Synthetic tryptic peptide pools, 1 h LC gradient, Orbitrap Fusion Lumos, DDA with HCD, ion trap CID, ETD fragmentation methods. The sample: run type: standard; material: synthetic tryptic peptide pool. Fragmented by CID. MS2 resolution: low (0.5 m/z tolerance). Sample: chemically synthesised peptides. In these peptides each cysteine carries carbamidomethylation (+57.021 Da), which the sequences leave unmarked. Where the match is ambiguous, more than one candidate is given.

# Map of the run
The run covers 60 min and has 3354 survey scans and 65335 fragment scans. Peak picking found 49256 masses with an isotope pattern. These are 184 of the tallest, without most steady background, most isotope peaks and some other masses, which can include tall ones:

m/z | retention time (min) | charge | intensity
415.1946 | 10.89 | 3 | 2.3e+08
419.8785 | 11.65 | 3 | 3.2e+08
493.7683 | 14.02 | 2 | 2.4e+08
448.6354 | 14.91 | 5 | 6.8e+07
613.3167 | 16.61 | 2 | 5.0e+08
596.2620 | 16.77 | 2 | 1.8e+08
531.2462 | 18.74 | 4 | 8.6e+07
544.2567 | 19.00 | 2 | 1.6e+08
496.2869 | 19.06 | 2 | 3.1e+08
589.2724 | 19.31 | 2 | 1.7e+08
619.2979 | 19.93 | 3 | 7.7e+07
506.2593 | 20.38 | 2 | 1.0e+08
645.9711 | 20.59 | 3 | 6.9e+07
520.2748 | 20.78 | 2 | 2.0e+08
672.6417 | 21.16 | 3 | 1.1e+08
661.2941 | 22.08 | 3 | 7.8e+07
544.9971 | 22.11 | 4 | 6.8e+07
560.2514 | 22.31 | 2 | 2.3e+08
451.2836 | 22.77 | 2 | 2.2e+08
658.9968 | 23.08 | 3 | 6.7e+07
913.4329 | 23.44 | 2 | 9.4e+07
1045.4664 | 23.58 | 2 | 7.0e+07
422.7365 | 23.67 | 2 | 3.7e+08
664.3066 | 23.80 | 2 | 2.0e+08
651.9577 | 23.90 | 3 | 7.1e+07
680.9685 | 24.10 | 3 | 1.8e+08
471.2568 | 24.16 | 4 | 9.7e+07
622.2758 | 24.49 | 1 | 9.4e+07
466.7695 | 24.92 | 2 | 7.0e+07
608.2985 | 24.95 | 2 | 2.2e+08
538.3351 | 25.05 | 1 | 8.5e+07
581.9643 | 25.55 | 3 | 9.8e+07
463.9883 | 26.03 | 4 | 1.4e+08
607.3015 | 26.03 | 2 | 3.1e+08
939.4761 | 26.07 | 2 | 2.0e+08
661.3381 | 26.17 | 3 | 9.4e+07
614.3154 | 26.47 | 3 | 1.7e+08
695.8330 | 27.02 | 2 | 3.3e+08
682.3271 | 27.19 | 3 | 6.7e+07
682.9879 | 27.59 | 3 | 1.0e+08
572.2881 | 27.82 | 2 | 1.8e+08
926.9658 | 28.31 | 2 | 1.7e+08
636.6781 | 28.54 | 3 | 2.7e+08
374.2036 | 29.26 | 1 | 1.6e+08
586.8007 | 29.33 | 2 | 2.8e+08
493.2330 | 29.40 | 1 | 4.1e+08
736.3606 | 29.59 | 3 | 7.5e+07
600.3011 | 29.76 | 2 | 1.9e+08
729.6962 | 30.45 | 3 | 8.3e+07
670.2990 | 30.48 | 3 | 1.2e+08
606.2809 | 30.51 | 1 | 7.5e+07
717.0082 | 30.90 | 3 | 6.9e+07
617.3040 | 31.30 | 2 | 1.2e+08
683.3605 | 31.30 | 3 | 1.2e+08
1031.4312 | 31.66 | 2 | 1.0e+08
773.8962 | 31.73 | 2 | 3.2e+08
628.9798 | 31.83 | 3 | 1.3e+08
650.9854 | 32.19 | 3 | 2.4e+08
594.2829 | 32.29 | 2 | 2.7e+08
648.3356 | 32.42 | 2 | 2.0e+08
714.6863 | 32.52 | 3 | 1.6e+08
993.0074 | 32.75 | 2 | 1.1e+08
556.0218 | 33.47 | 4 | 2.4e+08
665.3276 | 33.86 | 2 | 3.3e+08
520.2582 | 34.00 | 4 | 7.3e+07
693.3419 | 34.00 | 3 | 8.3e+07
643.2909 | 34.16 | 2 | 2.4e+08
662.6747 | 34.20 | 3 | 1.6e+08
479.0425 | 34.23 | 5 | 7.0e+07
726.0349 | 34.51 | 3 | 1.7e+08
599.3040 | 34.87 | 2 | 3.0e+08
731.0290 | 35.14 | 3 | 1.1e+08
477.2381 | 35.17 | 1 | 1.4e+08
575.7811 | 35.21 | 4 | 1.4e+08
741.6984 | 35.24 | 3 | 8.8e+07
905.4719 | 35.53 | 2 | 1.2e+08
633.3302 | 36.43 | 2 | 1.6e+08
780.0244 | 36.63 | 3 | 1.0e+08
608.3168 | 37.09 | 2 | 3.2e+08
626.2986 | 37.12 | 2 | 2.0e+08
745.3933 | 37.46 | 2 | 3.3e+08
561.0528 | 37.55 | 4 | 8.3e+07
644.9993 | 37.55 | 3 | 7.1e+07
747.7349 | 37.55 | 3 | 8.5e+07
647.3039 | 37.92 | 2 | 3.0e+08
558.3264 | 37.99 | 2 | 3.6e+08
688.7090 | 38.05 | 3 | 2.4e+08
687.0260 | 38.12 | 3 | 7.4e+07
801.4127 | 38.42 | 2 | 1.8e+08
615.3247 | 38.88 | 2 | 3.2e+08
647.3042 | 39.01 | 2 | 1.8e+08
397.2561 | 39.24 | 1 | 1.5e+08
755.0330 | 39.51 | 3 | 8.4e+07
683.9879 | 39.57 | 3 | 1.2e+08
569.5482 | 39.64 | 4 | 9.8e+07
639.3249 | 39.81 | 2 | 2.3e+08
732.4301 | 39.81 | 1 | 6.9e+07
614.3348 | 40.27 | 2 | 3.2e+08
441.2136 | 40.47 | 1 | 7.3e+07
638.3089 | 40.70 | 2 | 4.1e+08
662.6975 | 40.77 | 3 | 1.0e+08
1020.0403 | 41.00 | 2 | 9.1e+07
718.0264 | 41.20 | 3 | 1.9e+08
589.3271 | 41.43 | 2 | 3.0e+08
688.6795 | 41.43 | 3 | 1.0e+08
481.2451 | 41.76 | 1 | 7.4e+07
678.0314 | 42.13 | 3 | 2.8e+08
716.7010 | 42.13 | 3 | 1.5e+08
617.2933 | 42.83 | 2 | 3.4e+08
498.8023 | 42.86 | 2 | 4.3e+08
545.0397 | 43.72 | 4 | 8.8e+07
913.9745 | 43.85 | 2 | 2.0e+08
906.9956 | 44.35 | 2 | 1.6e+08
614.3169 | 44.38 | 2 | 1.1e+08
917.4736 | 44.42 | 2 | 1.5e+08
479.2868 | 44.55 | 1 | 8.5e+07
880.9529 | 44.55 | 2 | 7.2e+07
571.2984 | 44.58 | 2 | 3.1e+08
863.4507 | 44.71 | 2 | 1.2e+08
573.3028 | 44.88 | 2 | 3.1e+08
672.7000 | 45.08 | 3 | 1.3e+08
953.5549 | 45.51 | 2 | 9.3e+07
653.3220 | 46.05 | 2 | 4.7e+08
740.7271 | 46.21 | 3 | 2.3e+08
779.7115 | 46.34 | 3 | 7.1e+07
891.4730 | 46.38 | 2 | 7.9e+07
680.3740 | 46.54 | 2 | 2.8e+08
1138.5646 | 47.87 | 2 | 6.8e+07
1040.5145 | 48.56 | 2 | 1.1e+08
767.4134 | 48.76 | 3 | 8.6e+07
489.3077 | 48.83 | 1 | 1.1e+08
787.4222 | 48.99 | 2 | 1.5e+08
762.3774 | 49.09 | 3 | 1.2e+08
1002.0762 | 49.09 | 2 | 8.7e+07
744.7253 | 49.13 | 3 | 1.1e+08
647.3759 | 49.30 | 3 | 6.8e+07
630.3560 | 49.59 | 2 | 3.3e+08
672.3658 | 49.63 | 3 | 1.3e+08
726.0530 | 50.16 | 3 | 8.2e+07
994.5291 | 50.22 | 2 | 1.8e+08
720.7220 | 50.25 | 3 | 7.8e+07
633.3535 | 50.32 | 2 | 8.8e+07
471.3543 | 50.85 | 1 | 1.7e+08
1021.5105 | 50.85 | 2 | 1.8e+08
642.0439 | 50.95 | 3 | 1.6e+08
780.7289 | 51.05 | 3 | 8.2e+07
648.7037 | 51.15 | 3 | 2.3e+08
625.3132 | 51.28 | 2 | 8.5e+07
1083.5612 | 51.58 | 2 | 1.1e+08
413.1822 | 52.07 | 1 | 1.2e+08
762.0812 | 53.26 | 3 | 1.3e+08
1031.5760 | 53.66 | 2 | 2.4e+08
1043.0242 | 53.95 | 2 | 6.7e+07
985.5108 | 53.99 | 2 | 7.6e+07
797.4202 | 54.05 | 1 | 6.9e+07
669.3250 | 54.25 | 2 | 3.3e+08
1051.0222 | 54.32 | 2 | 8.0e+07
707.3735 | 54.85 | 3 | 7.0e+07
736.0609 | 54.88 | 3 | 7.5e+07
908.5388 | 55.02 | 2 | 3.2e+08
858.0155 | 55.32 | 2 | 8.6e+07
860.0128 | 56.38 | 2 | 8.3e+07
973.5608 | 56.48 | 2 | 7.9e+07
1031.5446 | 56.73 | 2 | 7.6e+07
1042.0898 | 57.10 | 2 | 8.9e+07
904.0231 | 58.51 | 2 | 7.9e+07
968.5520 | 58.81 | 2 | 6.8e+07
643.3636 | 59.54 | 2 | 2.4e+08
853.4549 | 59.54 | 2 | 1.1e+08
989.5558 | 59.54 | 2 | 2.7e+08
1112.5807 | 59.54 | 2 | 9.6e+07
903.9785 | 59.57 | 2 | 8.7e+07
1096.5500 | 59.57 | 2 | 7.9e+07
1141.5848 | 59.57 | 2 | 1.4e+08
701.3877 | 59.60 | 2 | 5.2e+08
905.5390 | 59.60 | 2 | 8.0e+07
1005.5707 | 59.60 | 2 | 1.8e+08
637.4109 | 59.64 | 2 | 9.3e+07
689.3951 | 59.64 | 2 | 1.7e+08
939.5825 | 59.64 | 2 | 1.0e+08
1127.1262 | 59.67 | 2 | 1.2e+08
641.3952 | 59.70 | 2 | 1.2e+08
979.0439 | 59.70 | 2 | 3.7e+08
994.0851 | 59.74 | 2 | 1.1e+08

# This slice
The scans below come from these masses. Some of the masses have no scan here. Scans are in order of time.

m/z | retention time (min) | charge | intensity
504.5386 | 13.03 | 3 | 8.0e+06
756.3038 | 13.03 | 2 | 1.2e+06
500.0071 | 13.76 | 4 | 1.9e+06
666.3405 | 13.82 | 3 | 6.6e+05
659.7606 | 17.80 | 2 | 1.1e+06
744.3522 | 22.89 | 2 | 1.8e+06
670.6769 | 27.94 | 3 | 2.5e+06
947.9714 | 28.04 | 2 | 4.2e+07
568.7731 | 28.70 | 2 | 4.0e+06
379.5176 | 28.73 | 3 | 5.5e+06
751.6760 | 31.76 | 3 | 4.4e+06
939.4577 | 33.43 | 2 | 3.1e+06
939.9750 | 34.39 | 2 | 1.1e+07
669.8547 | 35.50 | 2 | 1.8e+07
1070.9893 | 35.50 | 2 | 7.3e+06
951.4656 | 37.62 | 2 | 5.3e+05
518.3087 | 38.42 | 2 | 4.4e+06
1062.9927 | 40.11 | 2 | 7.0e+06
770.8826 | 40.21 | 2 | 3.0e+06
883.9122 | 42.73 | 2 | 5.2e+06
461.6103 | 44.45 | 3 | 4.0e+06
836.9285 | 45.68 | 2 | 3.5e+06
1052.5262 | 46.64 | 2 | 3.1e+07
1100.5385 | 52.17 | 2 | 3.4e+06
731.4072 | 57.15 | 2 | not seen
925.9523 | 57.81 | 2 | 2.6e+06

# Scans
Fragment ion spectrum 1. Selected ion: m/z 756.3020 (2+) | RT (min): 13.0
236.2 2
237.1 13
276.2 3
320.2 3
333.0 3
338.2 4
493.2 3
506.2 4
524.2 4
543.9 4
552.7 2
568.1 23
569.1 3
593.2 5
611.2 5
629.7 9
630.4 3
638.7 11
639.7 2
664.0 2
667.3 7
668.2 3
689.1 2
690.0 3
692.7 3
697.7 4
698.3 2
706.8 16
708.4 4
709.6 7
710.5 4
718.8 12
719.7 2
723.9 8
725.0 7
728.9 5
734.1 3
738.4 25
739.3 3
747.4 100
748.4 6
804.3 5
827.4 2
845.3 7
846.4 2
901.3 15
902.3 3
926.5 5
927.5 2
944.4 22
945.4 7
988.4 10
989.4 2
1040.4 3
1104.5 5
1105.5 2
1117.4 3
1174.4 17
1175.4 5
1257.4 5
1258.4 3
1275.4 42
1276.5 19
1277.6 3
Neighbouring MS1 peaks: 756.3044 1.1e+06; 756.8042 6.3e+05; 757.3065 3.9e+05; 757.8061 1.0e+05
Sequences that fit:
#1 VHTGESPHVCGDCG | 0.99
Peak identities: 236.2 -> y2; 568.1 -> y5; 667.3 -> y6; 804.3 -> y7; 901.3 -> y8; 988.4 -> y9; 1117.4 -> y10; 1174.4 -> y11; 1275.4 -> y12; 706.8 -> y13^2; 237.1 -> b2; 338.2 -> b3; 524.2 -> b5; 611.2 -> b6; 708.4 -> b7; 845.3 -> b8; 944.4 -> b9; 1104.5 -> b10; 718.8 -> b13^2; 333.0 -> y3-18; 1257.4 -> y12-18; 320.2 -> b3-18; 506.2 -> b5-18; 593.2 -> b6-18; 827.4 -> b8-18; 926.5 -> b9-18; 629.7 -> y12-18^2 or b12-18^2; 638.7 -> y12^2 or b12^2; 747.4 -> parent-18^2; 569.1 -> y5 isotope; 668.2 -> y6 isotope; 846.4 -> b8 isotope; 902.3 -> y8 isotope; 927.5 -> b9-18 isotope; 945.4 -> b9 isotope; 989.4 -> y9 isotope; 1105.5 -> b10 isotope; 1175.4 -> y11 isotope

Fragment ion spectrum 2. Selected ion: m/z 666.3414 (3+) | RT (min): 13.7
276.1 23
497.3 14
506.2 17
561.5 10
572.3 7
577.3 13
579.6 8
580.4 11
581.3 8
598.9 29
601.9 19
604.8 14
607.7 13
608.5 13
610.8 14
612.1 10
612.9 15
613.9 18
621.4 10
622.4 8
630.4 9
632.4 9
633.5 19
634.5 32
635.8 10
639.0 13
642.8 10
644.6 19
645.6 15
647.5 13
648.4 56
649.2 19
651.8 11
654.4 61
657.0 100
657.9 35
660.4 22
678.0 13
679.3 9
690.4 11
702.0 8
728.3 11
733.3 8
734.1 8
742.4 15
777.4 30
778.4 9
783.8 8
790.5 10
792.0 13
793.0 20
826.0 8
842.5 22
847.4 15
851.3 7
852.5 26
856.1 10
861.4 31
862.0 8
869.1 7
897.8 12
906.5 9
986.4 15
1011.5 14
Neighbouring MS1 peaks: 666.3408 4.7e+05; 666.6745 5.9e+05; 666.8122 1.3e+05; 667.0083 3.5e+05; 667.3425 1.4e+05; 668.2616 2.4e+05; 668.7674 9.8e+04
Sequences that fit:
#1 GQQVETKSQPHSLATETR | 0.99
Peak identities: 276.1 -> y2; 506.2 -> y4; 577.3 -> y5; 690.4 -> y6; 777.4 -> y7; 1011.5 -> y9; 613.9 -> y11^2; 678.0 -> y12^2; 728.3 -> y13^2; 793.0 -> y14^2; 842.5 -> y15^2; 906.5 -> y16^2; 986.4 -> b9; 610.8 -> b11^2; 654.4 -> b12^2; 861.4 -> b16^2; 702.0 -> b13-18^2; 604.8 -> y16^3 or y11-18^2; 660.4 -> parent-18^3; 778.4 -> y7 isotope

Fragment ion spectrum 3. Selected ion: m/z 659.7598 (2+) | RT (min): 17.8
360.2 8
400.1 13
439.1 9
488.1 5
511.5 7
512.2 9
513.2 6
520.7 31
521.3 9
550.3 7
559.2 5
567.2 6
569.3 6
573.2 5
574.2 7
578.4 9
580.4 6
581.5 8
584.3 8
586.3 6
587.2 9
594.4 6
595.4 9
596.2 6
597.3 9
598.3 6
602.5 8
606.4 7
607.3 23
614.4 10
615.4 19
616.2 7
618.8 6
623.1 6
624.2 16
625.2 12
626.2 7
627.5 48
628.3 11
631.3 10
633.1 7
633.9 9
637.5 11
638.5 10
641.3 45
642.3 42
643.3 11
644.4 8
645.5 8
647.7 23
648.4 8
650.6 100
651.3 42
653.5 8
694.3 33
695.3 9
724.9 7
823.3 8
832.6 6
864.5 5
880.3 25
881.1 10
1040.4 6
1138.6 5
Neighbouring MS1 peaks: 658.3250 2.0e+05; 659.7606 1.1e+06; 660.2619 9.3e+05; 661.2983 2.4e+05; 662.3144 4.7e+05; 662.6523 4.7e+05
Sequences that fit:
#1 YDCGESGNNFR | 0.99
Peak identities: 550.3 -> y4; 607.3 -> y5; 694.3 -> y6; 823.3 -> y7; 880.3 -> y8; 1040.4 -> y9; 520.7 -> y9^2; 578.4 -> y10^2; 439.1 -> b3; 650.6 -> parent-18^2; 695.3 -> y6 isotope; 881.1 -> y8 isotope

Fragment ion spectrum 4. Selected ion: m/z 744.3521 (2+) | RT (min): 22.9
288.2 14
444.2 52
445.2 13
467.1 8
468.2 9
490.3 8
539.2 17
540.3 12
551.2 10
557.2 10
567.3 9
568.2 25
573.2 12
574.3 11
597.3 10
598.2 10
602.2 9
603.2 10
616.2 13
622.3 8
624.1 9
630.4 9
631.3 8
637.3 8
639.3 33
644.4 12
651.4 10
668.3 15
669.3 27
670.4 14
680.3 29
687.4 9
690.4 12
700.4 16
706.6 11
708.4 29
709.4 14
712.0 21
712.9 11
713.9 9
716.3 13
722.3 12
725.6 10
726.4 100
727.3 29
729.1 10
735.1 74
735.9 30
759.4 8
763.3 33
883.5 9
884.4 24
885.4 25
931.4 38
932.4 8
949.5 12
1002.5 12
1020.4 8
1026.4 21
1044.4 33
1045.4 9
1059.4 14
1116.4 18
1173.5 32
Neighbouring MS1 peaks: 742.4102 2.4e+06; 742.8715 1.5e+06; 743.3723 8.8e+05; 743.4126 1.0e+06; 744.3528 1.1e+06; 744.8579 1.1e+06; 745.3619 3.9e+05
Sequences that fit:
#1 GGSLGGGAGDDAEPLSK | 0.99
Peak identities: 444.2 -> y4; 573.2 -> y5; 644.4 -> y6; 759.4 -> y7; 931.4 -> y9; 1002.5 -> y10; 1059.4 -> y11; 1116.4 -> y12; 1173.5 -> y13; 687.4 -> y15^2; 557.2 -> b8; 1044.4 -> b13; 468.2 -> b7-18; 539.2 -> b8-18; 1026.4 -> b13-18; 735.1 -> parent-18^2; 445.2 -> y4 isotope; 932.4 -> y9 isotope; 1045.4 -> b13 isotope

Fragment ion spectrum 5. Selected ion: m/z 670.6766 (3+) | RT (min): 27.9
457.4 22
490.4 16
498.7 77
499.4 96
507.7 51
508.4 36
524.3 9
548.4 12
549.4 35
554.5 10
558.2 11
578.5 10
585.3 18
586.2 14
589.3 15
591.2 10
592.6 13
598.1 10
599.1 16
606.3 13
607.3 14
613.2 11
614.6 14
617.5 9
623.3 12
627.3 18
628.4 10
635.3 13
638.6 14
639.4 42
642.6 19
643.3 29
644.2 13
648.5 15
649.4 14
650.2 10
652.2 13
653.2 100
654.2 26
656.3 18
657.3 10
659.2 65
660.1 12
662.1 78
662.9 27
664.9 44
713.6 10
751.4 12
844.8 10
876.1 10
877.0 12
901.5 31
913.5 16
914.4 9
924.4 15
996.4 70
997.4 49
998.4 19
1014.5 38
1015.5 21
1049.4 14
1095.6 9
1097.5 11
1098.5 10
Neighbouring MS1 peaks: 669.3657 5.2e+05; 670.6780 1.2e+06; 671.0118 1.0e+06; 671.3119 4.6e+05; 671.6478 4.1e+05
Sequences that fit:
#1 QTRLEGEVTPNSLSTSYK | 0.99
Peak identities: 585.3 -> y5; 996.4 -> y9; 1097.5 -> y10; 549.4 -> y10^2; 599.1 -> y11^2; 499.4 -> b4; 913.5 -> b8; 457.4 -> b8^2; 1014.5 -> b9; 507.7 -> b9^2; 713.6 -> b13^2; 664.9 -> parent-18^3; 914.4 -> b8 isotope; 997.4 -> y9 isotope; 1015.5 -> b9 isotope

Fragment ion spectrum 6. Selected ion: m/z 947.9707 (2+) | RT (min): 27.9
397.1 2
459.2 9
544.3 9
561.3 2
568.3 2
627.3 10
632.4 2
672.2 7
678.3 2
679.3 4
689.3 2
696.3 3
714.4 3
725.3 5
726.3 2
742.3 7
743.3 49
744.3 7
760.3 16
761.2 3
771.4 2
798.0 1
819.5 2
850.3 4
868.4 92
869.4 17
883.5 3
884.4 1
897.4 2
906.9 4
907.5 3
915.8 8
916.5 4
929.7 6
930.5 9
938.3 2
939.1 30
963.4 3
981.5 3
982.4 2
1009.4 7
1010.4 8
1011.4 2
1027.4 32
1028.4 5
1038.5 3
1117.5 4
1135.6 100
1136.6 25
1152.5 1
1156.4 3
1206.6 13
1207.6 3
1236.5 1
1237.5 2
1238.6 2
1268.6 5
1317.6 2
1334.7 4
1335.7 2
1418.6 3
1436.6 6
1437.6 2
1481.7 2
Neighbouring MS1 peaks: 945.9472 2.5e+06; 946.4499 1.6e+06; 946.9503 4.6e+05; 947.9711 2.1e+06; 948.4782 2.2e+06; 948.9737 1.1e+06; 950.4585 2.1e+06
Sequences that fit:
#1 QGDLM(ox)QAPGLPGSPAPQSK | 0.99
Peak identities: 459.2 -> y4; 627.3 -> y6; 714.4 -> y7; 771.4 -> y8; 868.4 -> y9; 981.5 -> y10; 1038.5 -> y11; 1135.6 -> y12; 1206.6 -> y13; 1334.7 -> y14; 561.3 -> b5; 689.3 -> b6; 760.3 -> b7; 1027.4 -> b10; 1268.6 -> b13; 1436.6 -> b15; 696.3 -> y7-18; 963.4 -> y10-18; 1117.5 -> y12-18; 1317.6 -> y14-17; 397.1 -> b4-17; 544.3 -> b5-17; 672.2 -> b6-17; 742.3 -> b7-18; 743.3 -> b7-17; 897.4 -> b9-17; 1009.4 -> b10-18; 1010.4 -> b10-17; 1418.6 -> b15-18; 939.1 -> parent-18^2; 744.3 -> b7-17 isotope; 761.2 -> b7 isotope; 869.4 -> y9 isotope; 982.4 -> y10 isotope; 1011.4 -> b10-17 isotope; 1028.4 -> b10 isotope; 1136.6 -> y12 isotope; 1207.6 -> y13 isotope; 1335.7 -> y14 isotope; 1437.6 -> b15 isotope

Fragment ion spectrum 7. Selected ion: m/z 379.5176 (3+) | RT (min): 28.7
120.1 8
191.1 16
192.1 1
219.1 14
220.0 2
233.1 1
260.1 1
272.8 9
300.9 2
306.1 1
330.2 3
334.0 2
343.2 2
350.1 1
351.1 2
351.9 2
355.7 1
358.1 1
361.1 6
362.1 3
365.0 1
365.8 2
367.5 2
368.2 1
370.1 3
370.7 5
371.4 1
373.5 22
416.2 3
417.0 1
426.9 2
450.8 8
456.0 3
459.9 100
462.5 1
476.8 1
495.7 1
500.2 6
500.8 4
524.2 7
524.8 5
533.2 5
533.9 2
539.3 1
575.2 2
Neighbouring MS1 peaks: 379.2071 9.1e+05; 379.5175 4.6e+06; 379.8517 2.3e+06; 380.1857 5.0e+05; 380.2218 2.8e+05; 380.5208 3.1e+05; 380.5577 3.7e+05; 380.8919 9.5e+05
Sequences that fit:
#1 AFSGDDFHIK | 0.99
Peak identities: 272.8 -> y4^2; 330.2 -> y5^2; 416.2 -> y7^2; 459.9 -> y8^2; 533.2 -> y9^2; 219.1 -> b2; 370.7 -> b7^2; 450.8 -> y8-18^2; 575.2 -> b6-18; 191.1 -> a2; 373.5 -> parent-18^3; 120.1 -> imm. F

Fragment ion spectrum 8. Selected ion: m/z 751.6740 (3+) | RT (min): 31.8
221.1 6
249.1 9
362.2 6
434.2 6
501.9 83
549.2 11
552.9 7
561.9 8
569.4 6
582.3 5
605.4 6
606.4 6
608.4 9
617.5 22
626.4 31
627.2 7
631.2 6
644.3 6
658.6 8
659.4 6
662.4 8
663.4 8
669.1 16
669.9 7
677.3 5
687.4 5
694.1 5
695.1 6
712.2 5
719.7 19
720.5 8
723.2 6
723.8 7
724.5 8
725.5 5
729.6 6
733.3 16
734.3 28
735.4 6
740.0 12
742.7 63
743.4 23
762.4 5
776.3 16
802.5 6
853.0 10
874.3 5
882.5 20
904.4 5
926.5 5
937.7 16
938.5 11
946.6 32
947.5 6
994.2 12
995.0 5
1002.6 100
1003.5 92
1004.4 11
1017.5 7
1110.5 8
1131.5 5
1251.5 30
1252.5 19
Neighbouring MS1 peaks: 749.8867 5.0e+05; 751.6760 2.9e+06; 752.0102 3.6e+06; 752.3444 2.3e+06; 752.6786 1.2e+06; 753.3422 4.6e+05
Sequences that fit:
#1 TFIQCSHFTEPENIDTGEK | 0.99
Peak identities: 434.2 -> y4; 549.2 -> y5; 662.4 -> y6; 776.3 -> y7; 501.9 -> y9^2; 1131.5 -> y10; 802.5 -> y14^2; 882.5 -> y15^2; 946.6 -> y16^2; 669.1 -> y17^3; 249.1 -> b2; 362.2 -> b3; 874.3 -> b7; 561.9 -> b9^2; 1251.5 -> b10; 626.4 -> b10^2; 853.0 -> b14^2; 644.3 -> y6-18; 221.1 -> a2; 1002.6 -> y17^2 or y9; 1252.5 -> b10 isotope

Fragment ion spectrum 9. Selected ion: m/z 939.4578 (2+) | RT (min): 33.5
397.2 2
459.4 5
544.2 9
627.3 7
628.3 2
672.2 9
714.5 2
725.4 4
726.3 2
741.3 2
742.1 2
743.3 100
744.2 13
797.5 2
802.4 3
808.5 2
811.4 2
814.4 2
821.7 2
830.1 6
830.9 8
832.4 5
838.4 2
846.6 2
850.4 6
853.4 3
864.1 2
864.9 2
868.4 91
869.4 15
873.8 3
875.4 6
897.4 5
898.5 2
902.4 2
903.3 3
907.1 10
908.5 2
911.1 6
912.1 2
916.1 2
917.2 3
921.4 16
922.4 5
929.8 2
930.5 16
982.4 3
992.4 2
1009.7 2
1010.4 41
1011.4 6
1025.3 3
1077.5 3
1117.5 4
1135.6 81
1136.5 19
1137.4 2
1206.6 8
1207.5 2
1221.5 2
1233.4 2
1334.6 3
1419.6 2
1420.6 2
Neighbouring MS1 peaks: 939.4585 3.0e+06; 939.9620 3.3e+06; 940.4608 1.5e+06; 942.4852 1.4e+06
Relative to scan 6, this peptide measures about 17.03 Da lighter. Shared peaks include that scan's y4, y6, y7, y9, y12, y13 and y14. Shifted by that mass: that scan's b5 to 544.2, b6 to 672.2, b7 to 743.3, b10 to 1010.4, b15 to 1419.6.
Sequences that fit:
#1 (pyro)-QGDLM(ox)QAPGLPGSPAPQSK | 0.99
Peak identities: 459.4 -> y4; 627.3 -> y6; 714.5 -> y7; 868.4 -> y9; 1135.6 -> y12; 1206.6 -> y13; 1334.6 -> y14; 741.3 -> y15^2; 397.2 -> b4; 544.2 -> b5; 672.2 -> b6; 743.3 -> b7; 897.4 -> b9; 1010.4 -> b10; 1419.6 -> b15; 850.4 -> y9-18; 1117.5 -> y12-18; 725.4 -> b7-18; 992.4 -> b10-18; 1233.4 -> b13-18; 982.4 -> a10; 930.5 -> parent-18^2; 628.3 -> y6 isotope; 744.2 -> b7 isotope; 869.4 -> y9 isotope; 898.5 -> b9 isotope; 1011.4 -> b10 isotope; 1136.5 -> y12 isotope; 1207.5 -> y13 isotope; 1420.6 -> b15 isotope

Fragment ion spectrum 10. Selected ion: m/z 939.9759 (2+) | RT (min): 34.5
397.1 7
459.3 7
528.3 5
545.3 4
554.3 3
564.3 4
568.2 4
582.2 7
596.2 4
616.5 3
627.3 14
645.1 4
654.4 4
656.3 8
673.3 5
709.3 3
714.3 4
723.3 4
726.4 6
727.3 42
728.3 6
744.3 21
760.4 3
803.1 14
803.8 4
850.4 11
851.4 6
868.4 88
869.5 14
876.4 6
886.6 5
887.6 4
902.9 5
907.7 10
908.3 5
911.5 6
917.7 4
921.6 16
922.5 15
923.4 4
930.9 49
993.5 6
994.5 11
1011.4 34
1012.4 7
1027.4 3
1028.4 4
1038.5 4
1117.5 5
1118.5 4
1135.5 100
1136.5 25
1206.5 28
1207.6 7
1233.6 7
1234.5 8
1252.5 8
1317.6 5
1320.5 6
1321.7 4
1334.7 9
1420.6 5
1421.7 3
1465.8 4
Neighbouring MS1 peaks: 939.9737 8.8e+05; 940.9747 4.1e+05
Compared with scan 6, this peptide measures about 15.99 Da lighter. Shared peaks include scan 6's y4, y6, y7, y9, y11, y12, y13 and y14. Moved by the same mass: scan 6's b5 to 545.3, b6 to 673.3, b7 to 744.3, b10 to 1011.4, b13 to 1252.5.
Sequences that fit:
#1 QGDLMQAPGLPGSPAPQSK | 0.99
Peak identities: 459.3 -> y4; 627.3 -> y6; 714.3 -> y7; 868.4 -> y9; 1038.5 -> y11; 1135.5 -> y12; 568.2 -> y12^2; 1206.5 -> y13; 1334.7 -> y14; 1465.8 -> y15; 545.3 -> b5; 673.3 -> b6; 744.3 -> b7; 1011.4 -> b10; 1252.5 -> b13; 1420.6 -> b15; 850.4 -> y9-18; 1117.5 -> y12-18; 1317.6 -> y14-17; 397.1 -> b4-17; 528.3 -> b5-17; 656.3 -> b6-17; 727.3 -> b7-17; 993.5 -> b10-18; 994.5 -> b10-17; 1234.5 -> b13-18; 930.9 -> parent-18^2; 728.3 -> b7-17 isotope; 869.5 -> y9 isotope; 1012.4 -> b10 isotope; 1136.5 -> y12 isotope; 1207.6 -> y13 isotope; 1421.7 -> b15 isotope

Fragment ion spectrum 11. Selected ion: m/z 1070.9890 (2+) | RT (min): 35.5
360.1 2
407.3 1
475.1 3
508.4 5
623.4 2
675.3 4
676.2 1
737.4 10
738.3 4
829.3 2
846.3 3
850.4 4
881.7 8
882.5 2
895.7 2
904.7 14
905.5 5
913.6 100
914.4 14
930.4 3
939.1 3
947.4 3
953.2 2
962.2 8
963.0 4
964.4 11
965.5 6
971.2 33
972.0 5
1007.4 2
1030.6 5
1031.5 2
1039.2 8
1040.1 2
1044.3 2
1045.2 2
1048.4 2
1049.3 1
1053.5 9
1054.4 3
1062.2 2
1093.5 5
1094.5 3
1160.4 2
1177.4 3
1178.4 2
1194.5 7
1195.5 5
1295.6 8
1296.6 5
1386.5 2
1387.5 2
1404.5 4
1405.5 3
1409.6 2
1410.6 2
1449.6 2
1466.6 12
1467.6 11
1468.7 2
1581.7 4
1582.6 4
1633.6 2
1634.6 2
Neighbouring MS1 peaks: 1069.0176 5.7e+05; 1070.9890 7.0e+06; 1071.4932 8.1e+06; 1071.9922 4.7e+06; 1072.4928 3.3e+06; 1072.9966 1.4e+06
Sequences that fit:
#1 SIDPM(ox)DGNTTENINDTFIK | 0.99
Peak identities: 407.3 -> y3; 508.4 -> y4; 623.4 -> y5; 737.4 -> y6; 850.4 -> y7; 964.4 -> y8; 1093.5 -> y9; 1194.5 -> y10; 1295.6 -> y11; 1409.6 -> y12; 1466.6 -> y13; 1581.7 -> y14; 913.6 -> y16^2; 971.2 -> y17^2; 675.3 -> b6; 846.3 -> b8; 947.4 -> b9; 1048.4 -> b10; 1177.4 -> b11; 1404.5 -> b13; 1633.6 -> b15; 962.2 -> y17-18^2; 829.3 -> b8-17; 930.4 -> b9-17; 1160.4 -> b11-17; 1386.5 -> b13-18; 1387.5 -> b13-17; 904.7 -> y16-18^2 or y16-17^2; 676.2 -> b6 isotope; 738.3 -> y6 isotope; 965.5 -> y8 isotope; 1094.5 -> y9 isotope; 1178.4 -> b11 isotope; 1195.5 -> y10 isotope; 1296.6 -> y11 isotope; 1405.5 -> b13 isotope; 1410.6 -> y12 isotope; 1467.6 -> y13 isotope; 1582.6 -> y14 isotope; 1634.6 -> b15 isotope

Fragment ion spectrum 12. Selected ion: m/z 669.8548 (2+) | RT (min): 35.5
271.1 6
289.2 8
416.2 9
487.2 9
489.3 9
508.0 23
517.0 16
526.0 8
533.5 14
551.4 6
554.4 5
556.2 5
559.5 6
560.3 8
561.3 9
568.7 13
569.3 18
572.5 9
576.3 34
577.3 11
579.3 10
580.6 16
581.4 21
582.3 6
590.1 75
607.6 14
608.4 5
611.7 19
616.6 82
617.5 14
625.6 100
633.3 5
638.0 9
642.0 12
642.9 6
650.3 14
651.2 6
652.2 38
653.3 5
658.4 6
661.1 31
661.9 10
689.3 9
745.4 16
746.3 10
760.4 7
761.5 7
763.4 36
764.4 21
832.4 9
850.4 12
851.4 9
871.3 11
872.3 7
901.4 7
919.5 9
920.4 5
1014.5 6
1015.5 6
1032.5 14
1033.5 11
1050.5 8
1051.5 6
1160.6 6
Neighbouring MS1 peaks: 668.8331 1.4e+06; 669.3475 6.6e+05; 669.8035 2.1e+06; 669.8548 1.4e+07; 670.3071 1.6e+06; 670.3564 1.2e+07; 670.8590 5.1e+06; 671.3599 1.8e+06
Sequences that fit:
#1 EQHLAALSSLQAA | 0.99
Peak identities: 289.2 -> y3; 489.3 -> y5; 576.3 -> y6; 689.3 -> y7; 760.4 -> y8; 579.3 -> b5; 650.3 -> b6; 763.4 -> b7; 850.4 -> b8; 1050.5 -> b10; 590.1 -> b11^2; 625.6 -> b12^2; 271.1 -> y3-18; 561.3 -> b5-18; 633.3 -> b6-17; 745.4 -> b7-18; 832.4 -> b8-18; 919.5 -> b9-18; 1032.5 -> b10-18; 1160.6 -> b11-18; 551.4 -> a5; 661.1 -> parent-18^2; 577.3 -> y6 isotope; 651.2 -> b6 isotope; 764.4 -> b7 isotope; 1051.5 -> b10 isotope

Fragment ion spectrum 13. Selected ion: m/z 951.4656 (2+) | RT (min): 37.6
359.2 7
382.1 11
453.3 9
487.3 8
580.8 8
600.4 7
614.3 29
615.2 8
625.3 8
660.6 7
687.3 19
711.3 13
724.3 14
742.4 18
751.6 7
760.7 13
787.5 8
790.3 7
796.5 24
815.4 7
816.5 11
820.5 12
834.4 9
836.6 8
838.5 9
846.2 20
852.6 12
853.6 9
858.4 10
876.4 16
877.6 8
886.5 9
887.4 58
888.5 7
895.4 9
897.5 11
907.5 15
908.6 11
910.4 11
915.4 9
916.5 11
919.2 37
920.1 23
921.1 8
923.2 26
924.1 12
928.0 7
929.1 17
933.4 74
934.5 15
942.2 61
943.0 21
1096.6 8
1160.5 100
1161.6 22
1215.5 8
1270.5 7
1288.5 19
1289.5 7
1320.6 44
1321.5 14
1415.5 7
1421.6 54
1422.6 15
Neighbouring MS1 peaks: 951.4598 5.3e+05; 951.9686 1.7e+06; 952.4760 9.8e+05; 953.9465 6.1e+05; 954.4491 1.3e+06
Sequences that fit:
#1 YFAVTCPM(ox)TQSLQIAR | 0.99
Peak identities: 359.2 -> y3; 487.3 -> y4; 600.4 -> y5; 687.3 -> y6; 815.4 -> y7; 916.5 -> y8; 1160.5 -> y10; 580.8 -> y10^2; 1320.6 -> y11; 660.6 -> y11^2; 1421.6 -> y12; 711.3 -> y12^2; 796.5 -> y14^2; 382.1 -> b3; 742.4 -> b6; 1215.5 -> b10; 1415.5 -> b12; 787.5 -> y14-18^2; 724.3 -> b6-18; 942.2 -> parent-18^2; 1161.6 -> y10 isotope; 1321.5 -> y11 isotope; 1422.6 -> y12 isotope

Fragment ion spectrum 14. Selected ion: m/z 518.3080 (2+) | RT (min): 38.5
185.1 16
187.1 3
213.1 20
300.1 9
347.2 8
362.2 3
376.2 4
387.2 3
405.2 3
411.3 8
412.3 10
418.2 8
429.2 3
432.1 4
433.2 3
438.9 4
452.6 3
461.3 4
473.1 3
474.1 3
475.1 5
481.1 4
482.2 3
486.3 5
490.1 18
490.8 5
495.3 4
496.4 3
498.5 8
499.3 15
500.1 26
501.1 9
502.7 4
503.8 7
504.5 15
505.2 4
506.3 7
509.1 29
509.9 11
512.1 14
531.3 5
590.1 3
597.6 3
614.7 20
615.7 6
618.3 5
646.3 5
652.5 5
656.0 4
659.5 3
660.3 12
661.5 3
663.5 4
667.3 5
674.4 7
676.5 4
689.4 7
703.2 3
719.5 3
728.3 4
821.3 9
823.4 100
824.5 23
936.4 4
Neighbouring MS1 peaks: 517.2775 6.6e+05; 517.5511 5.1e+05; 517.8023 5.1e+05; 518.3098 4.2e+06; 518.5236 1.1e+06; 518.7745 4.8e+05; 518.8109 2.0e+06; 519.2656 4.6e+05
Sequences that fit:
#1 VLYELASLK | 0.99
Peak identities: 347.2 -> y3; 418.2 -> y4; 531.3 -> y5; 660.3 -> y6; 823.4 -> y7; 412.3 -> y7^2; 936.4 -> y8; 213.1 -> b2; 376.2 -> b3; 505.2 -> b4; 618.3 -> b5; 689.4 -> b6; 185.1 -> a2; 509.1 -> parent-18^2; 661.5 -> y6 isotope; 824.5 -> y7 isotope

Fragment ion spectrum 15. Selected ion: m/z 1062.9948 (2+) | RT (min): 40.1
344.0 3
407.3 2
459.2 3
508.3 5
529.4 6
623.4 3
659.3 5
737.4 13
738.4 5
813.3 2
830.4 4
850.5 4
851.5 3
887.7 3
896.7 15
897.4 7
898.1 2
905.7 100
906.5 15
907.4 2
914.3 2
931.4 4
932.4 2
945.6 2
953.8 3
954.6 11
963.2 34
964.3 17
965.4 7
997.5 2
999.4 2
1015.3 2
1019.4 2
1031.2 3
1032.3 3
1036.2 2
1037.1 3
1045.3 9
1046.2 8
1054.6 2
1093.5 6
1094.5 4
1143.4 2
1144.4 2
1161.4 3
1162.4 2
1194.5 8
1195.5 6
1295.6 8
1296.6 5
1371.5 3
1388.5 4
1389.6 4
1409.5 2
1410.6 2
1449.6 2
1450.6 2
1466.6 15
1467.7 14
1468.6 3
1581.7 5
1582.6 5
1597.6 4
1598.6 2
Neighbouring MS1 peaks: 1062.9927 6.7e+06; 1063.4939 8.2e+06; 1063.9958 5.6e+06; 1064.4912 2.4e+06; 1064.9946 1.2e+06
Compared with scan 11, this peptide measures about 15.99 Da lighter. Recurring here: scan 11's y6, y7, y9, y10, y11, y12, y13 and y14. Moved by the same mass: scan 11's b6 to 659.3, b8 to 830.4, b9 to 931.4, b10 to 1032.3, b11 to 1161.4.
Sequences that fit:
#1 SIDPMDGNTTENINDTFIK | 0.99
Peak identities: 407.3 -> y3; 508.3 -> y4; 623.4 -> y5; 737.4 -> y6; 850.5 -> y7; 1093.5 -> y9; 1194.5 -> y10; 1295.6 -> y11; 1409.5 -> y12; 1466.6 -> y13; 1581.7 -> y14; 905.7 -> y16^2; 963.2 -> y17^2; 659.3 -> b6; 830.4 -> b8; 931.4 -> b9; 1032.3 -> b10; 1161.4 -> b11; 1388.5 -> b13; 1449.6 -> y13-17; 813.3 -> b8-17; 914.3 -> b9-17; 1015.3 -> b10-17; 1143.4 -> b11-18; 1144.4 -> b11-17; 1371.5 -> b13-17; 738.4 -> y6 isotope; 932.4 -> b9 isotope; 1094.5 -> y9 isotope; 1162.4 -> b11 isotope; 1195.5 -> y10 isotope; 1296.6 -> y11 isotope; 1389.6 -> b13 isotope; 1410.6 -> y12 isotope; 1450.6 -> y13-17 isotope; 1467.7 -> y13 isotope; 1582.6 -> y14 isotope

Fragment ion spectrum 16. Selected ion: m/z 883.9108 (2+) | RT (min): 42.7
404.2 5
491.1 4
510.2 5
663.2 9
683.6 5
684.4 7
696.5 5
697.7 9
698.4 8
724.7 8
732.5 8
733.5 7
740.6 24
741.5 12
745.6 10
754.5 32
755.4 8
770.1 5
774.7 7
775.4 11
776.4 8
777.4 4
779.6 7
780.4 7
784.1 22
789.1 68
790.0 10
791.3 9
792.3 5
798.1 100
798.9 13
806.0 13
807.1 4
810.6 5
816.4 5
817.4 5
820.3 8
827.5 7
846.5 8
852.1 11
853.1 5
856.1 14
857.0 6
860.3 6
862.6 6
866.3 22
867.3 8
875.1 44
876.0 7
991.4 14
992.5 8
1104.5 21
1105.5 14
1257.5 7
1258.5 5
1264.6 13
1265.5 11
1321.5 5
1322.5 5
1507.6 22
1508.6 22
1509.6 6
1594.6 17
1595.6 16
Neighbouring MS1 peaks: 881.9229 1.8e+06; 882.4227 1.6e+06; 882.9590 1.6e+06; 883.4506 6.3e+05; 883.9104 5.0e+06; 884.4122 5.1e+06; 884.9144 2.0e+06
Sequences that fit:
#1 LPSPDSGHSLLCGWSPG | 0.99
Peak identities: 663.2 -> y6; 1257.5 -> y12; 827.5 -> y16^2; 510.2 -> b5; 791.3 -> b8; 991.4 -> b10; 1104.5 -> b11; 1264.6 -> b12; 1321.5 -> b13; 1507.6 -> b14; 754.5 -> b14^2; 1594.6 -> b15; 798.1 -> b15^2; 846.5 -> b16^2; 860.3 -> b9-18; 875.1 -> parent-18^2; 792.3 -> b8 isotope; 992.5 -> b10 isotope; 1105.5 -> b11 isotope; 1258.5 -> y12 isotope; 1265.5 -> b12 isotope; 1322.5 -> b13 isotope; 1508.6 -> b14 isotope; 1595.6 -> b15 isotope

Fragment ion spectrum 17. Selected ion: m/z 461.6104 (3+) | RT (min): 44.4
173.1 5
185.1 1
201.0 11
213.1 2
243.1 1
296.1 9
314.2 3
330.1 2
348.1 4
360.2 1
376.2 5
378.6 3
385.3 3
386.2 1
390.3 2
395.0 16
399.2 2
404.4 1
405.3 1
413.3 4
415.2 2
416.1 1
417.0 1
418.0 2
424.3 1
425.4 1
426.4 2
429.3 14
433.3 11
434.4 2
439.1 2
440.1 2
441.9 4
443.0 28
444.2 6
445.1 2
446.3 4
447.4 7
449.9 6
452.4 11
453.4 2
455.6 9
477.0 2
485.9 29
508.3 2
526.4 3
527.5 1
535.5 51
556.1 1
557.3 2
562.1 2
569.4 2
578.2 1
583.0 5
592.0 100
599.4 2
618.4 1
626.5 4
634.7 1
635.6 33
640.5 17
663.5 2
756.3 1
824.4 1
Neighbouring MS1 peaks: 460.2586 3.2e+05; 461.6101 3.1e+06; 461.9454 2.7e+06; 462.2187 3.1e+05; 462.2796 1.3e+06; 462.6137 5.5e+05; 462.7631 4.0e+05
Sequences that fit:
#1 LSIVLTPRFLSH | 0.99
Peak identities: 378.6 -> y6^2; 429.3 -> y7^2; 485.9 -> y8^2; 535.5 -> y9^2; 592.0 -> y10^2; 395.0 -> y10^3; 635.6 -> y11^2; 201.0 -> b2; 413.3 -> b4; 526.4 -> b5; 583.0 -> y10-18^2; 626.5 -> y11-18^2; 296.1 -> b3-18; 508.3 -> b5-18; 173.1 -> a2; 385.3 -> a4; 455.6 -> parent-18^3; 527.5 -> b5 isotope

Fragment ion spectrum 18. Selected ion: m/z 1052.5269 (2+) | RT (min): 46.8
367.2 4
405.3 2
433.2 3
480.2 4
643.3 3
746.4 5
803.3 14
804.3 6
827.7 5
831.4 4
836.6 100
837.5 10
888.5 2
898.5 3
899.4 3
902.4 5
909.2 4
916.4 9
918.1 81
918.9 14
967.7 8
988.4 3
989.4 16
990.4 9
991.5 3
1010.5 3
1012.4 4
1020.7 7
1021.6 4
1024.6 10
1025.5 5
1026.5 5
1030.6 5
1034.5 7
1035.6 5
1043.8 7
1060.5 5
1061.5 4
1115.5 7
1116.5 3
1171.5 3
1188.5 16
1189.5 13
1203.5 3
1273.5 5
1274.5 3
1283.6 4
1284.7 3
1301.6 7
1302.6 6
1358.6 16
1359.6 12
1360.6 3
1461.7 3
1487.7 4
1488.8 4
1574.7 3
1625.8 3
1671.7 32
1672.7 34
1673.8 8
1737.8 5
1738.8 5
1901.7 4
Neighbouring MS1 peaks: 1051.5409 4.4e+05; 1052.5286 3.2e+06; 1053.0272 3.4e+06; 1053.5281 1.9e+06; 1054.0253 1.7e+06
Sequences that fit:
#1 GLVYPSEGIQASVCYLYGK | 0.99
Peak identities: 367.2 -> y3; 480.2 -> y4; 643.3 -> y5; 902.4 -> y7; 989.4 -> y8; 1060.5 -> y9; 1188.5 -> y10; 1358.6 -> y12; 1487.7 -> y13; 1574.7 -> y14; 1671.7 -> y15; 836.6 -> y15^2; 918.1 -> y16^2; 433.2 -> b4; 746.4 -> b7; 916.4 -> b9; 1115.5 -> b11; 1461.7 -> b14; 1737.8 -> b16; 1171.5 -> y10-17; 898.5 -> b9-18; 405.3 -> a4; 888.5 -> a9; 803.3 -> y6 or b8; 990.4 -> y8 isotope; 1061.5 -> y9 isotope; 1116.5 -> b11 isotope; 1189.5 -> y10 isotope; 1359.6 -> y12 isotope; 1488.8 -> y13 isotope; 1672.7 -> y15 isotope; 1738.8 -> b16 isotope

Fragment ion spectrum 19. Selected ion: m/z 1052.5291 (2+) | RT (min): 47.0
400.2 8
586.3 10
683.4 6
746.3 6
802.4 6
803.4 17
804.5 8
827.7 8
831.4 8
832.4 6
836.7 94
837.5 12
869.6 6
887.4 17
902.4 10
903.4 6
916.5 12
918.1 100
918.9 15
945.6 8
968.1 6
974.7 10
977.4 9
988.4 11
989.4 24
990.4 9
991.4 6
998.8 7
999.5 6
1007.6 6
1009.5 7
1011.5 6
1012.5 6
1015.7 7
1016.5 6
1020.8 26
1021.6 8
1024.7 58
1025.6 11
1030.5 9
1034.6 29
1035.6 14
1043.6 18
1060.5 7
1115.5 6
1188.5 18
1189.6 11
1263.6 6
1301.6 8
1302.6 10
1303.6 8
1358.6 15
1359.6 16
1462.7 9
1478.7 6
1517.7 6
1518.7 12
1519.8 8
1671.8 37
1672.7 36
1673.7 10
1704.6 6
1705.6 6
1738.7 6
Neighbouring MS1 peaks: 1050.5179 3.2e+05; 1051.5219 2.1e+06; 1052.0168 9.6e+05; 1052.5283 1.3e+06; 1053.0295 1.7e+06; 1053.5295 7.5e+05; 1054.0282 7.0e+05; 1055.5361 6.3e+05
The same precursor as scan 18 and at about the same time. The peaks in common include that scan's y7, y8, y9, y10, y12, y15, y15^2 and y16^2.
Sequences that fit:
#1 GLVYPSEGIQASVCYLYGK | 0.99
Peak identities: 902.4 -> y7; 989.4 -> y8; 1060.5 -> y9; 1188.5 -> y10; 1358.6 -> y12; 1671.8 -> y15; 836.7 -> y15^2; 918.1 -> y16^2; 746.3 -> b7; 916.5 -> b9; 1115.5 -> b11; 803.4 -> y6 or b8; 1301.6 -> y11 or b13; 1043.6 -> parent-18^2; 903.4 -> y7 isotope; 990.4 -> y8 isotope; 1189.6 -> y10 isotope; 1359.6 -> y12 isotope; 1672.7 -> y15 isotope

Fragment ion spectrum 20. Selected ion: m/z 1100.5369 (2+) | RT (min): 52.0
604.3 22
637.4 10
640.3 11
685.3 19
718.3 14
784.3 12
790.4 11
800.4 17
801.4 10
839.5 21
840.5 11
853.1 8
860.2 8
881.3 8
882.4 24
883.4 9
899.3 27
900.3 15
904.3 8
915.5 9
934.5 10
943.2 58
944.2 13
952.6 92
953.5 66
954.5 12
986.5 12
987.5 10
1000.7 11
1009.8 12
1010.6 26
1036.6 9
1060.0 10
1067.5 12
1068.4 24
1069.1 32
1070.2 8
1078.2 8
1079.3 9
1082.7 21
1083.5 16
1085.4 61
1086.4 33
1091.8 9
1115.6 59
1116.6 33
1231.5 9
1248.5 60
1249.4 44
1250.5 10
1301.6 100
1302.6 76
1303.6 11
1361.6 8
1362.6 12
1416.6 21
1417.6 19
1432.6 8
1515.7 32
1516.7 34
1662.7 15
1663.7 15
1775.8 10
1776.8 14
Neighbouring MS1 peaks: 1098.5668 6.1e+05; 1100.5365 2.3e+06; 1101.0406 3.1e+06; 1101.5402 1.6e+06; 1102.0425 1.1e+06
Sequences that fit:
#1 SLDPVQKALYWDVM(ox)LENY | 0.99
Peak identities: 685.3 -> y5; 784.3 -> y6; 899.3 -> y7; 1085.4 -> y8; 1248.5 -> y9; 1361.6 -> y10; 1432.6 -> y11; 943.2 -> y15^2; 1000.7 -> y16^2; 640.3 -> b6; 839.5 -> b8; 952.6 -> b9; 1115.6 -> b10; 1301.6 -> b11; 1416.6 -> b12; 1515.7 -> b13; 1662.7 -> b14; 1775.8 -> b15; 881.3 -> y7-18; 882.4 -> y7-17; 1067.5 -> y8-18; 1068.4 -> y8-17; 1231.5 -> y9-17; 934.5 -> b9-18; 1091.8 -> parent-18^2; 840.5 -> b8 isotope; 883.4 -> y7-17 isotope; 900.3 -> y7 isotope; 953.5 -> b9 isotope; 1086.4 -> y8 isotope; 1116.6 -> b10 isotope; 1249.4 -> y9 isotope; 1302.6 -> b11 isotope; 1417.6 -> b12 isotope; 1516.7 -> b13 isotope; 1663.7 -> b14 isotope; 1776.8 -> b15 isotope

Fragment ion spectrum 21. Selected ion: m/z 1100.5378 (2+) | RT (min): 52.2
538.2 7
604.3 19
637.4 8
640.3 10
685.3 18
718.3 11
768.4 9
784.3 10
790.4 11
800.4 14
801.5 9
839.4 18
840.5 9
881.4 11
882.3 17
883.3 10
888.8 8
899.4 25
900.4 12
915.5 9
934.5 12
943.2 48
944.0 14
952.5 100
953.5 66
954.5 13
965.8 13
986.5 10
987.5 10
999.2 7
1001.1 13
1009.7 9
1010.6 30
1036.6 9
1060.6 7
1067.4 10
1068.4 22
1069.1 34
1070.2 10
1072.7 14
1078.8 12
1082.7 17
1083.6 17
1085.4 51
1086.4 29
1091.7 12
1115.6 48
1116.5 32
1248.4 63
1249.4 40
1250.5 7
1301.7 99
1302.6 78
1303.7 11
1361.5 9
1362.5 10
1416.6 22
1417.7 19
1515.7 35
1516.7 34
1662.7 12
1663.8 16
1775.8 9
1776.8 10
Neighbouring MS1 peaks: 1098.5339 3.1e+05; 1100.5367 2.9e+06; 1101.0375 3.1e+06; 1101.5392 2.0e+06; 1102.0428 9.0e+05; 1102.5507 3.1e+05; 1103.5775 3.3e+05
Same precursor as scan 20 and at about the same time. The peaks in common include that scan's b15, y5, y6, y7, y8, y9, y10 and y15^2.
Sequences that fit:
#1 SLDPVQKALYWDVM(ox)LENY | 0.99
Peak identities: 538.2 -> y4; 685.3 -> y5; 784.3 -> y6; 899.4 -> y7; 1085.4 -> y8; 1248.4 -> y9; 1361.5 -> y10; 943.2 -> y15^2; 640.3 -> b6; 768.4 -> b7; 839.4 -> b8; 952.5 -> b9; 1115.6 -> b10; 1301.7 -> b11; 1416.6 -> b12; 1515.7 -> b13; 1662.7 -> b14; 1775.8 -> b15; 881.4 -> y7-18; 882.3 -> y7-17; 1067.4 -> y8-18; 1068.4 -> y8-17; 934.5 -> b9-18; 1091.7 -> parent-18^2; 840.5 -> b8 isotope; 883.3 -> y7-17 isotope; 900.4 -> y7 isotope; 953.5 -> b9 isotope; 1086.4 -> y8 isotope; 1116.5 -> b10 isotope; 1249.4 -> y9 isotope; 1302.6 -> b11 isotope; 1417.7 -> b12 isotope; 1516.7 -> b13 isotope; 1776.8 -> b15 isotope

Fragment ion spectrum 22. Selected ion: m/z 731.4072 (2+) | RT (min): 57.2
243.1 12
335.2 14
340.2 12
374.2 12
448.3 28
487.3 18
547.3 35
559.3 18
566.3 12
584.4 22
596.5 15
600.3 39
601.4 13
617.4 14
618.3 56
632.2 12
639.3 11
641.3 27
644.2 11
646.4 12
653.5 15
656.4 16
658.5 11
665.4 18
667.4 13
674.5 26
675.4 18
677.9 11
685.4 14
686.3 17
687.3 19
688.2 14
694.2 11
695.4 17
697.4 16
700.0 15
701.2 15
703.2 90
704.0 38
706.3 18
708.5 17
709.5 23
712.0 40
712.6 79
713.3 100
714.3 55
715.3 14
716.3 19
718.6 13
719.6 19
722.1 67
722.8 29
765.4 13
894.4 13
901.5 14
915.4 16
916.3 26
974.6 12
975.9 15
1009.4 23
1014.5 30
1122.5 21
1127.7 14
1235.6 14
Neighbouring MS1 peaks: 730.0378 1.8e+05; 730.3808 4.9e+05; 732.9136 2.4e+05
Sequences that fit:
#1 LLILDEFAVLCR | 0.90
Peak identities: 335.2 -> y2; 448.3 -> y3; 547.3 -> y4; 618.3 -> y5; 765.4 -> y6; 894.4 -> y7; 1009.4 -> y8; 1122.5 -> y9; 1235.6 -> y10; 340.2 -> b3; 697.4 -> b6; 915.4 -> b8; 1014.5 -> b9; 1127.7 -> b10; 600.3 -> y5-18; 722.1 -> parent-18^2; 601.4 -> y5-18 isotope

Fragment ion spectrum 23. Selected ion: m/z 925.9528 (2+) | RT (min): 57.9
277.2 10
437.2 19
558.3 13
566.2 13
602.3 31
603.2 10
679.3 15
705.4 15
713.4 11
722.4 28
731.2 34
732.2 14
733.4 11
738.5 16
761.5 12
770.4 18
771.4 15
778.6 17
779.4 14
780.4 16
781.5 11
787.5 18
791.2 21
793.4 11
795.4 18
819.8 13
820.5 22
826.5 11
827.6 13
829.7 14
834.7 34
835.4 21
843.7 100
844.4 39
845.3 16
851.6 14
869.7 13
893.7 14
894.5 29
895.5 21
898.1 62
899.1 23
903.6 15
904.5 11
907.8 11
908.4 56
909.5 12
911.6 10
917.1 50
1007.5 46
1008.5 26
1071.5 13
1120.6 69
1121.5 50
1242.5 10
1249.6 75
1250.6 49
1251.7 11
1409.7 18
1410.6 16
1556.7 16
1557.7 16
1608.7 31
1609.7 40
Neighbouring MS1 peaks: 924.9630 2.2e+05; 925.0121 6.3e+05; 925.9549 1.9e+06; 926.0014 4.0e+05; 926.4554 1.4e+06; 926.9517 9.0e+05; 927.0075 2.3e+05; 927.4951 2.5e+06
Sequences that fit:
#1 VISEHLTNLLECFEF | 0.99
Peak identities: 602.3 -> y4; 731.2 -> y5; 844.4 -> y6; 1071.5 -> y8; 819.8 -> y13^2; 566.2 -> b5; 679.3 -> b6; 780.4 -> b7; 894.5 -> b8; 1007.5 -> b9; 1120.6 -> b10; 1249.6 -> b11; 1409.7 -> b12; 705.4 -> b12^2; 1556.7 -> b13; 843.7 -> b14^2; 277.2 -> y2-18; 917.1 -> parent-18^2; 603.2 -> y4 isotope; 732.2 -> y5 isotope; 845.3 -> y6 isotope; 895.5 -> b8 isotope; 1008.5 -> b9 isotope; 1121.5 -> b10 isotope; 1250.6 -> b11 isotope; 1410.6 -> b12 isotope; 1557.7 -> b13 isotope

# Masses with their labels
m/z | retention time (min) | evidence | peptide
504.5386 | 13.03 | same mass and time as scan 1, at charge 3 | VHTGESPHVCGDCG
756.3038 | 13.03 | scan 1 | VHTGESPHVCGDCG
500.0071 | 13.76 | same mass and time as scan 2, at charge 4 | GQQVETKSQPHSLATETR
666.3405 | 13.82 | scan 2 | GQQVETKSQPHSLATETR
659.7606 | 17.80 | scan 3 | YDCGESGNNFR
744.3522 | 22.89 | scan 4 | GGSLGGGAGDDAEPLSK
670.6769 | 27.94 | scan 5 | QTRLEGEVTPNSLSTSYK
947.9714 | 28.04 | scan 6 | QGDLM(ox)QAPGLPGSPAPQSK
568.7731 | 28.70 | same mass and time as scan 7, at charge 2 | AFSGDDFHIK
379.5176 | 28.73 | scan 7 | AFSGDDFHIK
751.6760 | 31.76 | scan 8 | TFIQCSHFTEPENIDTGEK
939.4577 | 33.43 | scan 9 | (pyro)-QGDLM(ox)QAPGLPGSPAPQSK
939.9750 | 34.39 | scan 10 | QGDLMQAPGLPGSPAPQSK
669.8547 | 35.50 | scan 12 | EQHLAALSSLQAA
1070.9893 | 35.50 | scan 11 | SIDPM(ox)DGNTTENINDTFIK
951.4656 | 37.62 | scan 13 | YFAVTCPM(ox)TQSLQIAR
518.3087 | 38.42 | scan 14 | VLYELASLK
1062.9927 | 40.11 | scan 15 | SIDPMDGNTTENINDTFIK
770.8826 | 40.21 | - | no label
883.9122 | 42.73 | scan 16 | LPSPDSGHSLLCGWSPG
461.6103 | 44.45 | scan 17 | LSIVLTPRFLSH
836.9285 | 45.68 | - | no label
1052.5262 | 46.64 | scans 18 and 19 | GLVYPSEGIQASVCYLYGK
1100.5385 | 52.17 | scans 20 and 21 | SLDPVQKALYWDVM(ox)LENY
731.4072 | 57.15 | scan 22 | LLILDEFAVLCR
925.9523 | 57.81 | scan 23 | VISEHLTNLLECFEF